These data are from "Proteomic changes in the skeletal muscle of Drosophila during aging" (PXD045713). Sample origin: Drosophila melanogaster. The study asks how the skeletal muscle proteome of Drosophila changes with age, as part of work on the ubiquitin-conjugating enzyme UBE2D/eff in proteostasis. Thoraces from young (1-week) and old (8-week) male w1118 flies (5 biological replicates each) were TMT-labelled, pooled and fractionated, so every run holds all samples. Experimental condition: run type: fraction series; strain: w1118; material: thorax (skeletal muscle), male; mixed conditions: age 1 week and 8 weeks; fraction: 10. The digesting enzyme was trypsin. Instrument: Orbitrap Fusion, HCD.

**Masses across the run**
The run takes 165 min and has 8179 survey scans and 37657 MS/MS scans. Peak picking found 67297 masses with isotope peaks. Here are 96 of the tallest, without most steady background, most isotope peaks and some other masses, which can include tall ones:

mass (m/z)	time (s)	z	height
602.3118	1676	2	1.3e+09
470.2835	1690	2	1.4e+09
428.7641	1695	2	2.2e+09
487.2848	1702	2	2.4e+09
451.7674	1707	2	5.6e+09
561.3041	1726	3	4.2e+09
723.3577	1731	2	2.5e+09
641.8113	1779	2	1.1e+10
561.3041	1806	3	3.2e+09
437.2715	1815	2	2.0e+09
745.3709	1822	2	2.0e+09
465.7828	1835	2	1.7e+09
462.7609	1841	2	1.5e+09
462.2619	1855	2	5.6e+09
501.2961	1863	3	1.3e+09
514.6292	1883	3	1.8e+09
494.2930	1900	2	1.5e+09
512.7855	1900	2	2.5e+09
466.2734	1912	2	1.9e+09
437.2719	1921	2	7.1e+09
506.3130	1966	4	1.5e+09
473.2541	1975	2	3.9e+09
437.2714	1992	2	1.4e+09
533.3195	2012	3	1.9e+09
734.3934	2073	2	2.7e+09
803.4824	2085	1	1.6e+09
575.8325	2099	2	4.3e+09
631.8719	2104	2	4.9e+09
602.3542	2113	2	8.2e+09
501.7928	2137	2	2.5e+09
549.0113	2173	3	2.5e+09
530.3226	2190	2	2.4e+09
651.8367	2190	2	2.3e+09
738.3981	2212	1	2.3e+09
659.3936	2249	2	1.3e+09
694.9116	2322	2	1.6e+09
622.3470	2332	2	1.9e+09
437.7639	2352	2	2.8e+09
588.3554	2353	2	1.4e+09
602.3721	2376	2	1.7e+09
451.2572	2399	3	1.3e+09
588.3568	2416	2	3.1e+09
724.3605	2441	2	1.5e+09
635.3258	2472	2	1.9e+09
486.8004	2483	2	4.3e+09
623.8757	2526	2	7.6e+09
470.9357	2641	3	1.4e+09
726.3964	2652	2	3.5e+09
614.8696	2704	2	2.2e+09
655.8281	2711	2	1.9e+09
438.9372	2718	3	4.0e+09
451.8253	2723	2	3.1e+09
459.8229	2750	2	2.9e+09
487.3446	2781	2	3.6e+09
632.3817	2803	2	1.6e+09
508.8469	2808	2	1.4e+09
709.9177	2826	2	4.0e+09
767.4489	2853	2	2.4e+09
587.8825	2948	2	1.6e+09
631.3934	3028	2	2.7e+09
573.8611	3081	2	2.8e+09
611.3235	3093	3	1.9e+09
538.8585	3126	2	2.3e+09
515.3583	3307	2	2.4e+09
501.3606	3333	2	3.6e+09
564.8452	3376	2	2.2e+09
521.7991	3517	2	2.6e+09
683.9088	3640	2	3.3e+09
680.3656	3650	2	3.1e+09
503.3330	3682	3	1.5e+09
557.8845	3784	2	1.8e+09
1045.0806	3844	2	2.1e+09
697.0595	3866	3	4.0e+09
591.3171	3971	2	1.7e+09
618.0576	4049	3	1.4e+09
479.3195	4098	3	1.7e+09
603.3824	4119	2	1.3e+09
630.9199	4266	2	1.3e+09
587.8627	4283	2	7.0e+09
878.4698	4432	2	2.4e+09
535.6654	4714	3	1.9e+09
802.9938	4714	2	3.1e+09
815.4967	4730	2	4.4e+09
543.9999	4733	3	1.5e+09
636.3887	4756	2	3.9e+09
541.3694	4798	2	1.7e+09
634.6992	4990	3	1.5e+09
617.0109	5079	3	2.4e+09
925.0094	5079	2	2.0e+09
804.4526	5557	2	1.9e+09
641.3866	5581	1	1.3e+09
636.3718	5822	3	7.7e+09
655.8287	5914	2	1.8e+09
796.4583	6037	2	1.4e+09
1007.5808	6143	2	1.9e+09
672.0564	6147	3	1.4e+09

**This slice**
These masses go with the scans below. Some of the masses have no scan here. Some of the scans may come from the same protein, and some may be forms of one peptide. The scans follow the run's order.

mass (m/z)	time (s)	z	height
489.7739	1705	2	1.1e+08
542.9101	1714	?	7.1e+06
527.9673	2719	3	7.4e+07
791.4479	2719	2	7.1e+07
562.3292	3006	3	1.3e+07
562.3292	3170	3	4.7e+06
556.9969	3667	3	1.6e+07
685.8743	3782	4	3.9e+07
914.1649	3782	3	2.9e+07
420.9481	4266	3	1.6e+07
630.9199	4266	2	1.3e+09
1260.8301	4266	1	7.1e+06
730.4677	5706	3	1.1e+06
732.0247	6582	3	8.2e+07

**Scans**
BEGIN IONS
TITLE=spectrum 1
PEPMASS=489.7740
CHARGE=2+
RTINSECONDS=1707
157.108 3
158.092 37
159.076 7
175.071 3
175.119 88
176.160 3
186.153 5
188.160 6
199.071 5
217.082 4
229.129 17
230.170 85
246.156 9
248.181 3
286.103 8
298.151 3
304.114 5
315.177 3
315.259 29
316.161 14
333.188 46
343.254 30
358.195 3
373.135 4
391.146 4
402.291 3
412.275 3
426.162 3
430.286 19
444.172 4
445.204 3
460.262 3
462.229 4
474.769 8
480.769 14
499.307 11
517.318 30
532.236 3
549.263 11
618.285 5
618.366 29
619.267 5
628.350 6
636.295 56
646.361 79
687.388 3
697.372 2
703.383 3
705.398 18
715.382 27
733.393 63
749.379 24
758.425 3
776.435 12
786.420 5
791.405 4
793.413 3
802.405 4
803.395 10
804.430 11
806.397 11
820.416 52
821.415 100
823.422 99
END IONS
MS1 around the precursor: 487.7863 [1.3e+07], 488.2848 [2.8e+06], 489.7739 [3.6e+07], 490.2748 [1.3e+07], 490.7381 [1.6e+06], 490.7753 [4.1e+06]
Putative peptide: [+229.1629]-ISSESAR
Probability: 99%
Not ruled out: none found
Assigned peaks: [(157.108, "y1-H2O"), (158.092, "y1-NH3"), (159.076, "int SA"), (175.071, "int SS"), (175.119, "y1"), (199.071, "int SE-H2O"), (217.082, "int SE"), (229.129, "y2-NH3"), (230.170, "whole tag"), (246.156, "y2"), (286.103, "int SSE-H2O"), (304.114, "int SSE"), (315.177, "y3-H2O"), (315.259, "a1"), (316.161, "y3-NH3"), (333.188, "y3"), (343.254, "b1"), (391.146, "int SSES"), (402.291, "a2"), (412.275, "b2-H2O"), (430.286, "b2"), (445.204, "y4-NH3"), (462.229, "y4"), (480.769, "p-H2O²⁺"), (499.307, "b3-H2O"), (517.318, "b3"), (532.236, "y5-NH3"), (549.263, "y5"), (618.285, "y6-H2O"), (618.366, "a4"), (619.267, "y6-NH3"), (628.350, "b4-H2O"), (636.295, "y6"), (646.361, "b4"), (705.398, "a5"), (715.382, "b5-H2O"), (733.393, "b5"), (776.435, "a6"), (786.420, "b6-H2O"), (804.430, "b6")]

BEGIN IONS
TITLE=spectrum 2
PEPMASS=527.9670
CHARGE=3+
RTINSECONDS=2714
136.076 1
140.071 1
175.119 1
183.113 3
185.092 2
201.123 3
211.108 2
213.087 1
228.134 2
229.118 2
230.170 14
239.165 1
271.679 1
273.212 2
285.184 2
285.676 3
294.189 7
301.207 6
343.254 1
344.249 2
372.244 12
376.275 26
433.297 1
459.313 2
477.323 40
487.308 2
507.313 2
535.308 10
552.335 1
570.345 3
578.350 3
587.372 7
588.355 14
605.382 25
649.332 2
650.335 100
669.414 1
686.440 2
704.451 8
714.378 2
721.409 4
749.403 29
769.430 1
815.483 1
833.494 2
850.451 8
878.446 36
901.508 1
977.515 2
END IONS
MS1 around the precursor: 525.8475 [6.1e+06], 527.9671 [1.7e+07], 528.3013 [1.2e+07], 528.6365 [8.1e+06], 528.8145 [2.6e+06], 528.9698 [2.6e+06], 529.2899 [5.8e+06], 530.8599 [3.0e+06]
Putative peptide: [+229.1629]-AAYDVEVQTK[+229.1629]
Probability: 99%
Not ruled out: none found
Assigned peaks: [(136.076, "imm Y"), (201.123, "int VE-CO"), (211.108, "int VE-H2O"), (228.134, "int VQ"), (229.118, "int VE"), (230.170, "whole tag"), (239.165, "y2²⁺"), (273.212, "a1"), (294.189, "y3-H2O²⁺"), (301.207, "b1"), (344.249, "a2"), (372.244, "b2"), (376.275, "y1"), (459.313, "y2-H2O"), (477.323, "y2"), (507.313, "a3"), (535.308, "b3"), (587.372, "y3-H2O"), (588.355, "y3-NH3"), (605.382, "y3"), (650.335, "b4"), (686.440, "y4-H2O"), (704.451, "y4"), (721.409, "a5"), (749.403, "b5"), (815.483, "y5-H2O"), (833.494, "y5"), (850.451, "a6"), (878.446, "b6"), (977.515, "b7")]

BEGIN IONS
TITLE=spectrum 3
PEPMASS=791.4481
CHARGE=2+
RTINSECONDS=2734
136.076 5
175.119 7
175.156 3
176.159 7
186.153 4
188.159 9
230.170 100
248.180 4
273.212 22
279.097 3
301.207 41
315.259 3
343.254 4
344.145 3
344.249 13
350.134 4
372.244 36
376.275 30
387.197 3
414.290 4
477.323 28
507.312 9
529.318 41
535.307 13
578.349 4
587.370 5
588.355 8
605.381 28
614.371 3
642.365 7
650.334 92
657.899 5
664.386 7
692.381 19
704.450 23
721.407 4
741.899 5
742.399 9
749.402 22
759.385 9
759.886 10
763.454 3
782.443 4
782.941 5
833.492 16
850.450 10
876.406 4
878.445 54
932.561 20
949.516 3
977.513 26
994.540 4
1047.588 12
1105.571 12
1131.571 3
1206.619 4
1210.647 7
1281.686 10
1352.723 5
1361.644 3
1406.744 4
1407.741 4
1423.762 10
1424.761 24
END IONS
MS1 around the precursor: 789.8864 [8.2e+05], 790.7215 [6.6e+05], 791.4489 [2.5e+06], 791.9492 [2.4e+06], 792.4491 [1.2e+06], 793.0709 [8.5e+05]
The same neutral mass as scan 2, at another charge and at about the same time. Shared peaks include scan 2's b5, b6, b7, y1, y2, y3, y4 and y5.
Putative peptide: [+229.1629]-AAYDVEVQTK[+229.1629]
Probability: 99%
Not ruled out: none found
Assigned peaks: [(136.076, "imm Y"), (230.170, "whole tag"), (273.212, "a1"), (279.097, "int YD"), (301.207, "b1"), (344.145, "int DVE"), (344.249, "a2"), (350.134, "int AYD"), (372.244, "b2"), (376.275, "y1"), (477.323, "y2"), (507.312, "a3"), (535.307, "b3"), (587.370, "y3-H2O"), (588.355, "y3-NH3"), (605.381, "y3"), (650.334, "b4"), (704.450, "y4"), (721.407, "a5"), (749.402, "b5"), (782.443, "p-H2O²⁺"), (782.941, "p-NH3²⁺"), (833.492, "y5"), (850.450, "a6"), (878.445, "b6"), (932.561, "y6"), (949.516, "a7"), (977.513, "b7"), (1047.588, "y7"), (1105.571, "b8"), (1206.619, "b9"), (1210.647, "y8"), (1281.686, "y9")]

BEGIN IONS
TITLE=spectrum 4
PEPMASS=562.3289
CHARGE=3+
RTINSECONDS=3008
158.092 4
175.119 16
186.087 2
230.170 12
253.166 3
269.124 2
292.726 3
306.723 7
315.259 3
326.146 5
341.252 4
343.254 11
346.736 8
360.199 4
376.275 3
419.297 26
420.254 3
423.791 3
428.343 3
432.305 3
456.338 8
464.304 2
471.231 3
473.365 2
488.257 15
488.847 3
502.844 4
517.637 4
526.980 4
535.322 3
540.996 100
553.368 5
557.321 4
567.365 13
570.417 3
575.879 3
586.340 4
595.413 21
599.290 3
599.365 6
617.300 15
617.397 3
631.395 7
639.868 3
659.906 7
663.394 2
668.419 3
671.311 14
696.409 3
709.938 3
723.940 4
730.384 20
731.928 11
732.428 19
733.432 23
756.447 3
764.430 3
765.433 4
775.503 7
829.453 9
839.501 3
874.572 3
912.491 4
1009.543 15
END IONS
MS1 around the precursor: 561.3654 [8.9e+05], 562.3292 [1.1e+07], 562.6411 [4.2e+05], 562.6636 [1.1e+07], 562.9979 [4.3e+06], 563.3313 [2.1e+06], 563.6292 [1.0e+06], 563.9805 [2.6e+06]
Putative peptide: [+229.1629]-LIRPM[+15.9949]VLEQGQR
Probability: 99%
Not ruled out: none found
Assigned peaks: [(158.092, "y1-NH3"), (175.119, "y1"), (230.170, "whole tag"), (306.723, "b3²⁺"), (315.259, "a1"), (343.254, "b1"), (346.736, "b4-NH3²⁺"), (360.199, "y3"), (420.254, "b5-NH3²⁺"), (428.343, "a2"), (456.338, "b2"), (471.231, "y4-NH3"), (488.257, "y4"), (540.996, "p-CH4SO³⁺"), (595.413, "b3-NH3"), (599.290, "y5-H2O"), (599.365, "b8²⁺"), (617.300, "y5"), (663.394, "b9²⁺"), (730.384, "y6"), (829.453, "y7"), (839.501, "b5-NH3"), (912.491, "y8-CH4SO"), (1009.543, "y9-CH4SO")]

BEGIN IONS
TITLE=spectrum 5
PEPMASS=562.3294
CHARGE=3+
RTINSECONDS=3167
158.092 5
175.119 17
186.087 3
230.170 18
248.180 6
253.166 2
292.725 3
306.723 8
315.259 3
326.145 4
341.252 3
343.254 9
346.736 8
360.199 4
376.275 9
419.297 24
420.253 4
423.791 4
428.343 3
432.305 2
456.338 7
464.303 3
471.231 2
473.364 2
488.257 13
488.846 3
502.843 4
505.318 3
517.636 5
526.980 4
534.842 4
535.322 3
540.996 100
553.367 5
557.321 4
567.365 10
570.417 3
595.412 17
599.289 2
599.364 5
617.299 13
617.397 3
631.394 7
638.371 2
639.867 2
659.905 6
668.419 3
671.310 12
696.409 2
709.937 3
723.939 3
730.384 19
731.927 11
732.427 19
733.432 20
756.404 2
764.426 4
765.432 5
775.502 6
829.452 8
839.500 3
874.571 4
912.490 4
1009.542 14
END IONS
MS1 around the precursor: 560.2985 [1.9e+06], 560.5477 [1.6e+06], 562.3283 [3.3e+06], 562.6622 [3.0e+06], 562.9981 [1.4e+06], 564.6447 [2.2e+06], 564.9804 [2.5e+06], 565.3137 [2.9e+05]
Same precursor as scan 4, but 3 min later. Recurring here: that scan's b3²⁺, b8²⁺, y1, y3, y4, y5, y6 and y7.
Putative peptide: [+229.1629]-LIRPM[+15.9949]VLEQGQR
Probability: 99%
Not ruled out: none found
Assigned peaks: [(158.092, "y1-NH3"), (175.119, "y1"), (230.170, "whole tag"), (306.723, "b3²⁺"), (315.259, "a1"), (343.254, "b1"), (346.736, "b4-NH3²⁺"), (360.199, "y3"), (420.253, "b5-NH3²⁺"), (428.343, "a2"), (456.338, "b2"), (471.231, "y4-NH3"), (488.257, "y4"), (534.842, "b7²⁺"), (540.996, "p-CH4SO³⁺"), (595.412, "b3-NH3"), (599.289, "y5-H2O"), (599.364, "b8²⁺"), (617.299, "y5"), (730.384, "y6"), (829.452, "y7"), (839.500, "b5-NH3"), (912.490, "y8-CH4SO"), (1009.542, "y9-CH4SO")]

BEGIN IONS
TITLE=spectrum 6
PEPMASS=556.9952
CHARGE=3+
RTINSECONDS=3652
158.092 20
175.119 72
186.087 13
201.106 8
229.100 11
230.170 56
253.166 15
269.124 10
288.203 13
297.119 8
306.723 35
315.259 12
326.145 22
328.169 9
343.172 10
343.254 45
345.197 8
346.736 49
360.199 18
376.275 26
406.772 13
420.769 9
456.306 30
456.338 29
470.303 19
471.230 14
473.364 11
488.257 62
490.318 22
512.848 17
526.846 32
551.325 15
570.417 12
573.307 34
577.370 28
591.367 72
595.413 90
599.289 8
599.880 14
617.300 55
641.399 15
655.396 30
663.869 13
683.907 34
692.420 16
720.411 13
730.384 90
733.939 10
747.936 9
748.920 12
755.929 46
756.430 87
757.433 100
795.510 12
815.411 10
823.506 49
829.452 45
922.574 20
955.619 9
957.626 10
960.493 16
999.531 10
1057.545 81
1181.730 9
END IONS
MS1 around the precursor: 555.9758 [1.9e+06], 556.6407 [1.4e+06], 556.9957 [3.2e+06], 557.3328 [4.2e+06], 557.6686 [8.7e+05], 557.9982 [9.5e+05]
Compared with scan 4, this peptide measures about 16.00 Da lighter. Shared peaks include scan 4's b2, b3²⁺, y1, y3, y4, y5, y6 and y7. Shifted by that mass, divided by the ion's charge: that scan's b8²⁺ to 591.367, b9²⁺ to 655.396.
Putative peptide: [+229.1629]-LIRPMVLEQGQR
Probability: 99%
Not ruled out: none found
Assigned peaks: [(158.092, "y1-NH3"), (175.119, "y1"), (186.087, "int QG"), (201.106, "int PM-CO"), (229.100, "int PM"), (230.170, "whole tag"), (306.723, "b3²⁺"), (315.259, "a1"), (328.169, "int PMV"), (343.172, "y3-NH3"), (343.254, "b1"), (346.736, "b4-NH3²⁺"), (360.199, "y3"), (420.769, "b5²⁺"), (456.338, "b2"), (470.303, "b6²⁺"), (471.230, "y4-NH3"), (488.257, "y4"), (526.846, "b7²⁺"), (551.325, "p-NH3³⁺"), (591.367, "b8²⁺"), (595.413, "b3-NH3"), (599.289, "y5-H2O"), (617.300, "y5"), (655.396, "b9²⁺"), (663.869, "y11²⁺"), (683.907, "b10²⁺"), (730.384, "y6"), (747.936, "b11²⁺"), (823.506, "b5-NH3"), (829.452, "y7"), (922.574, "b6-NH3"), (960.493, "y8"), (1057.545, "y9"), (1181.730, "b8")]

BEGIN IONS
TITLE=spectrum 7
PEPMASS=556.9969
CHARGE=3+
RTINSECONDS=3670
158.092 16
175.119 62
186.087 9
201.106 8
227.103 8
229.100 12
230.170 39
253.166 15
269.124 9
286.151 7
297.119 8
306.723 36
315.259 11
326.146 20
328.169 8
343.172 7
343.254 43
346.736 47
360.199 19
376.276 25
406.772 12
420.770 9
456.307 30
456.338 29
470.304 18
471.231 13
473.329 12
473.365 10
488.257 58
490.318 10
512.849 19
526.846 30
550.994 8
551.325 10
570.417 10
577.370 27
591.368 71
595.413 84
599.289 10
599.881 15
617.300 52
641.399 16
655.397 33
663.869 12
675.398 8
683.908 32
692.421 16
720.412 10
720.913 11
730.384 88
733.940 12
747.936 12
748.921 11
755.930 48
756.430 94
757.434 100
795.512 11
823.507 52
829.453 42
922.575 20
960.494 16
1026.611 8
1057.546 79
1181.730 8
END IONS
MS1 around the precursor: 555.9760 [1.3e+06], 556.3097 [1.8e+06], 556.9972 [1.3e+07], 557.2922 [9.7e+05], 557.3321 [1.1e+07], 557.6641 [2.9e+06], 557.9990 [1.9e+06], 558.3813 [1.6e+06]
The same precursor as scan 6 and at about the same time. The peaks in common include that scan's y3, y4, y5, y6, y7, y8, y9 and y11²⁺.
Putative peptide: [+229.1629]-LIRPMVLEQGQR
Probability: 99%
Not ruled out: none found
Assigned peaks: [(158.092, "y1-NH3"), (175.119, "y1"), (186.087, "int QG"), (201.106, "int PM-CO"), (229.100, "int PM"), (230.170, "whole tag"), (286.151, "y2-NH3"), (306.723, "b3²⁺"), (315.259, "a1"), (328.169, "int PMV"), (343.172, "y3-NH3"), (343.254, "b1"), (346.736, "b4-NH3²⁺"), (360.199, "y3"), (420.770, "b5²⁺"), (456.338, "b2"), (470.304, "b6²⁺"), (471.231, "y4-NH3"), (488.257, "y4"), (526.846, "b7²⁺"), (550.994, "p-H2O³⁺"), (551.325, "p-NH3³⁺"), (591.368, "b8²⁺"), (595.413, "b3-NH3"), (599.289, "y5-H2O"), (617.300, "y5"), (655.397, "b9²⁺"), (663.869, "y11²⁺"), (675.398, "b10-NH3²⁺"), (683.908, "b10²⁺"), (730.384, "y6"), (747.936, "b11²⁺"), (823.507, "b5-NH3"), (829.453, "y7"), (922.575, "b6-NH3"), (960.494, "y8"), (1057.546, "y9"), (1181.730, "b8")]

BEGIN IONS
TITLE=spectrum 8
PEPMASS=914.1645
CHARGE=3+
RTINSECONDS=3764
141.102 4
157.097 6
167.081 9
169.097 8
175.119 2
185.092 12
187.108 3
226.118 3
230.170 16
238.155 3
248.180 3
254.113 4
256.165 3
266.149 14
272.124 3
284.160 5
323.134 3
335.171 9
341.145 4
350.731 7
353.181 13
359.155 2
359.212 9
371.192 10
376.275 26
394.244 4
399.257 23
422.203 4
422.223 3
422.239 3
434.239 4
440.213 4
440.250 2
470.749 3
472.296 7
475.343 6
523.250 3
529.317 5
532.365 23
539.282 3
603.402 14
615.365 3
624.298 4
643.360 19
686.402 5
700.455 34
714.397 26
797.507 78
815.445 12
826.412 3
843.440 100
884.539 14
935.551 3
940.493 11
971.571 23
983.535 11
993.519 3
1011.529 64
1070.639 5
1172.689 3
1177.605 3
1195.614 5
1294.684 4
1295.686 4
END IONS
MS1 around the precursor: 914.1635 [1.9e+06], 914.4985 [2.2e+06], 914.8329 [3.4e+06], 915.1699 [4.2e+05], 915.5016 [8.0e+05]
Putative peptide: [+229.1629]-ELGNAEPAPSVSSTTVSSPPAGVK[+229.1629]
Probability: 99%
Not ruled out: none found
Assigned peaks: [(141.102, "int PA-CO"), (157.097, "int GV"), (167.081, "int PS-H2O"), (169.097, "int PA"), (185.092, "int PS"), (187.108, "int SV"), (226.118, "int PAG"), (230.170, "whole tag"), (254.113, "int SSP-H2O"), (266.149, "int PAP"), (272.124, "int SSP"), (284.160, "int PSV"), (350.731, "y5²⁺"), (353.181, "int PAPS"), (359.212, "b1"), (371.192, "int PSVS"), (376.275, "y1"), (399.257, "y6²⁺"), (422.239, "int PPAGV"), (472.296, "b2"), (475.343, "y2"), (529.317, "b3"), (532.365, "y3"), (539.282, "int PAPSVS"), (603.402, "y4"), (615.365, "a4"), (643.360, "b4"), (686.402, "a5"), (700.455, "y5"), (714.397, "b5"), (797.507, "y6"), (815.445, "a6"), (826.412, "b6-NH3"), (843.440, "b6"), (884.539, "y7"), (940.493, "b7"), (971.571, "y8"), (983.535, "a8"), (993.519, "b8-H2O"), (1011.529, "b8"), (1070.639, "y9"), (1177.605, "b10-H2O"), (1195.614, "b10"), (1294.684, "b11"), (1295.686, "b11+i")]

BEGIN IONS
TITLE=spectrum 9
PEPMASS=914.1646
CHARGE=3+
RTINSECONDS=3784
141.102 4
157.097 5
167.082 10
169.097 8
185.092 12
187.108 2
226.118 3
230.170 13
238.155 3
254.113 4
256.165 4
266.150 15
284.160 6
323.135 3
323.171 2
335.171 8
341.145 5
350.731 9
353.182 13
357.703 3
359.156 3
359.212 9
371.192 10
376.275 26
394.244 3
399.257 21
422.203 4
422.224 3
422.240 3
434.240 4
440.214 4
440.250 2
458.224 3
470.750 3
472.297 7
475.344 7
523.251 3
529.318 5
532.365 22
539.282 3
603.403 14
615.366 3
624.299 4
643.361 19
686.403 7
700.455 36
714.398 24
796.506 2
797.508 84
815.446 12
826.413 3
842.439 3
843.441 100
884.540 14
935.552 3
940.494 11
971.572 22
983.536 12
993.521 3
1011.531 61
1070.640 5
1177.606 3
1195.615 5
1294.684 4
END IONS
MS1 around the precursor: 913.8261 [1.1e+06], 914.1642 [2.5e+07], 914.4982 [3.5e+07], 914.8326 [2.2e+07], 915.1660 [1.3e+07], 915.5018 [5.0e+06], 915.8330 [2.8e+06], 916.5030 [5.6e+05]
The same precursor as scan 8 and at about the same time. Recurring here: that scan's y4, y5, y5²⁺, y6, y6²⁺, y7, y8 and y9.
Putative peptide: [+229.1629]-ELGNAEPAPSVSSTTVSSPPAGVK[+229.1629]
Probability: 99%
Not ruled out: none found
Assigned peaks: [(141.102, "int PA-CO"), (157.097, "int GV"), (167.082, "int PS-H2O"), (169.097, "int PA"), (185.092, "int PS"), (187.108, "int SV"), (226.118, "int PAG"), (230.170, "whole tag"), (266.150, "int PAP"), (284.160, "int PSV"), (323.171, "int PPAG"), (350.731, "y5²⁺"), (353.182, "int PAPS"), (359.212, "b1"), (371.192, "int PSVS"), (376.275, "y1"), (399.257, "y6²⁺"), (422.240, "int PPAGV"), (458.224, "int PSVSS"), (472.297, "b2"), (475.344, "y2"), (529.318, "b3"), (532.365, "y3"), (539.282, "int PAPSVS"), (603.403, "y4"), (615.366, "a4"), (643.361, "b4"), (686.403, "a5"), (700.455, "y5"), (714.398, "b5"), (797.508, "y6"), (815.446, "a6"), (826.413, "b6-NH3"), (843.441, "b6"), (884.540, "y7"), (940.494, "b7"), (971.572, "y8"), (983.536, "a8"), (993.521, "b8-H2O"), (1011.531, "b8"), (1070.640, "y9"), (1177.606, "b10-H2O"), (1195.615, "b10"), (1294.684, "b11")]

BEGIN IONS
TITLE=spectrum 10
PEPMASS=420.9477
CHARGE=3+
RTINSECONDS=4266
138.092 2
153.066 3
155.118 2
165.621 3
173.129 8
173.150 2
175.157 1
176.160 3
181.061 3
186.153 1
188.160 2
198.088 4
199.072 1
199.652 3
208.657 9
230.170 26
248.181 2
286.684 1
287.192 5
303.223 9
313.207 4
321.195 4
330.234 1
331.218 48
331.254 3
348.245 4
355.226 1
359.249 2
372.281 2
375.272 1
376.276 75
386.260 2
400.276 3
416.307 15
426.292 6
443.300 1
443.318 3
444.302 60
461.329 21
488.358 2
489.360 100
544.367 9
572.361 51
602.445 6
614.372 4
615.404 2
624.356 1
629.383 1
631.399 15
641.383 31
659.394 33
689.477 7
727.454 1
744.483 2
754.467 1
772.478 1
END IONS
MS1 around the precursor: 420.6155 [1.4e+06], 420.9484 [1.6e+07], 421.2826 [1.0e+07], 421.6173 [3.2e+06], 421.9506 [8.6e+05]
Putative peptide: [+229.1629]-TIQSILK[+229.1629]
Probability: 90%
Not ruled out: [+229.1629]-TLQSLIK[+229.1629] (prob. 10%)
These differ only by I and L, which have the same mass.
Assigned peaks for the first candidate: [(230.170, "whole tag"), (303.223, "a1"), (331.218, "b1"), (359.249, "y1-NH3"), (376.276, "y1"), (416.307, "a2"), (426.292, "b2-H2O"), (444.302, "b2"), (489.360, "y2"), (544.367, "a3"), (572.361, "b3"), (602.445, "y3"), (631.399, "a4"), (641.383, "b4-H2O"), (659.394, "b4"), (689.477, "y4"), (744.483, "a5"), (754.467, "b5-H2O"), (772.478, "b5")]

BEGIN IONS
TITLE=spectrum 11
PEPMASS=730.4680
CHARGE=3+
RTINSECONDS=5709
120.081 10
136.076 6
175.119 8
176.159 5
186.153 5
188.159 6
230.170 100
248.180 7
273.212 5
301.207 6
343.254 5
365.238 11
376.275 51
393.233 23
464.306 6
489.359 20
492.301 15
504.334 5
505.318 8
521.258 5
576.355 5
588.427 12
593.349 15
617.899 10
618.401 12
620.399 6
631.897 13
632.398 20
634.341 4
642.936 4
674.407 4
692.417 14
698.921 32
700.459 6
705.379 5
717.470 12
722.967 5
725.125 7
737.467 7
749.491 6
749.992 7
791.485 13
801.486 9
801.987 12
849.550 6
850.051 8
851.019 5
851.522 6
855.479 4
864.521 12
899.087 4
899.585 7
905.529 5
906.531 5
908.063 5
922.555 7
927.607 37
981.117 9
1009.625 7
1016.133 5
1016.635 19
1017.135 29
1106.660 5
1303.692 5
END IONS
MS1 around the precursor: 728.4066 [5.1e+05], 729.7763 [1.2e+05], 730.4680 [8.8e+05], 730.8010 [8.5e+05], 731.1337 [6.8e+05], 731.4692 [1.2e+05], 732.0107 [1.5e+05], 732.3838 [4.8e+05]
Putative peptide: [+229.1629]-YVTVVNK[+229.1629]PIEVLK[+229.1629]
Probability: 99%
Not ruled out: none found
Assigned peaks: [(136.076, "imm Y"), (230.170, "whole tag"), (365.238, "a1"), (376.275, "y1"), (393.233, "b1"), (464.306, "y6²⁺"), (489.359, "y2"), (492.301, "b2"), (588.427, "y3"), (593.349, "b3"), (631.897, "b7²⁺"), (642.936, "y7²⁺"), (674.407, "b4-H2O"), (692.417, "b4"), (717.470, "y4"), (749.491, "y9²⁺"), (749.992, "y9²⁺+i"), (791.485, "b5"), (801.486, "b10²⁺"), (801.987, "b10²⁺+i"), (849.550, "y11²⁺"), (850.051, "y11²⁺+i"), (851.019, "b11²⁺"), (851.522, "b11²⁺+i"), (899.087, "y12²⁺"), (899.585, "y12²⁺+i"), (905.529, "b6"), (906.531, "b6+i"), (927.607, "y6")]

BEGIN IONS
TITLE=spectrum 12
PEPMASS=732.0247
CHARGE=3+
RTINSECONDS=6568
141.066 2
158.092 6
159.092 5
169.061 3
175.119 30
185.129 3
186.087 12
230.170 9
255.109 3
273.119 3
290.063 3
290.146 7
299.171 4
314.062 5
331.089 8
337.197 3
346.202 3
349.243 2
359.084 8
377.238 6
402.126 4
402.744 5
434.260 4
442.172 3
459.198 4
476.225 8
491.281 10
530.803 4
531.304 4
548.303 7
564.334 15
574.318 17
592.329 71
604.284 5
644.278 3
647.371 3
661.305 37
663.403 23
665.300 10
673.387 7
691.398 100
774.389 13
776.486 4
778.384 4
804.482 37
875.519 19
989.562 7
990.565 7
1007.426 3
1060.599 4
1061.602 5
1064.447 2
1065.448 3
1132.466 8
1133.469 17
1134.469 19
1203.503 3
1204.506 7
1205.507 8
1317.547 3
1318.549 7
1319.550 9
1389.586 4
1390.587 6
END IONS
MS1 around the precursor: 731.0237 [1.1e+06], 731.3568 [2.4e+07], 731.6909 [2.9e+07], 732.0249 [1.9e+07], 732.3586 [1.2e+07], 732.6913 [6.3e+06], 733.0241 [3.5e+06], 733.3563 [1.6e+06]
Putative peptide: [+229.1629]-FGGTVLANACGPCIGQWDR
Probability: 90%
Not ruled out: none found
Assigned peaks: [(158.092, "y1-NH3"), (159.092, "imm W"), (175.119, "y1"), (185.129, "int LA"), (186.087, "int AN"), (230.170, "whole tag"), (273.119, "y2-NH3"), (290.146, "y2"), (299.171, "int LAN"), (349.243, "a1"), (377.238, "b1"), (434.260, "b2"), (459.198, "y3-NH3"), (476.225, "y3"), (491.281, "b3"), (564.334, "a4"), (574.318, "b4-H2O"), (592.329, "b4"), (604.284, "y4"), (644.278, "y5-NH3"), (661.305, "y5"), (663.403, "a5"), (673.387, "b5-H2O"), (691.398, "b5"), (774.389, "y6"), (776.486, "a6"), (804.482, "b6"), (875.519, "b7"), (989.562, "b8"), (990.565, "b8+i"), (1060.599, "b9"), (1061.602, "b9+i"), (1390.587, "y13")]

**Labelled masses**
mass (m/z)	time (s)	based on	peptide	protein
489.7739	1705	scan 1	[+229.1629]-ISSESAR	p38a (or a close relative)
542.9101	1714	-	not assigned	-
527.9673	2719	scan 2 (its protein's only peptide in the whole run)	[+229.1629]-AAYDVEVQTK[+229.1629]	Flo1 (rests on one peptide)
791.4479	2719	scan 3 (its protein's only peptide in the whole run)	[+229.1629]-AAYDVEVQTK[+229.1629]	Flo1 (rests on one peptide)
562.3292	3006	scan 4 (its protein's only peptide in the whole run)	[+229.1629]-LIRPM[+15.9949]VLEQGQR	EfTuM (rests on one peptide)
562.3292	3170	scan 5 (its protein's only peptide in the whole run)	[+229.1629]-LIRPM[+15.9949]VLEQGQR	EfTuM (rests on one peptide)
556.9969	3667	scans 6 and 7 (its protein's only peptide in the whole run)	[+229.1629]-LIRPMVLEQGQR	EfTuM (rests on one peptide)
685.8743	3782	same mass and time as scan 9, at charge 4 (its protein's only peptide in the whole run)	[+229.1629]-ELGNAEPAPSVSSTTVSSPPAGVK[+229.1629]	GM09977p (Q9VSC5) (rests on one peptide)
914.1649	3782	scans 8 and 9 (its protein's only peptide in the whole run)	[+229.1629]-ELGNAEPAPSVSSTTVSSPPAGVK[+229.1629]	GM09977p (Q9VSC5) (rests on one peptide)
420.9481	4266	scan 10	[+229.1629]-TIQSILK[+229.1629]	FASN1
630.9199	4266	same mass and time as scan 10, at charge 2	[+229.1629]-TIQSILK[+229.1629]	FASN1
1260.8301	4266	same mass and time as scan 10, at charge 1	[+229.1629]-TIQSILK[+229.1629]	FASN1
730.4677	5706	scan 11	[+229.1629]-YVTVVNK[+229.1629]PIEVLK[+229.1629]	mTerf5
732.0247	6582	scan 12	[+229.1629]-FGGTVLANACGPCIGQWDR	mAcon1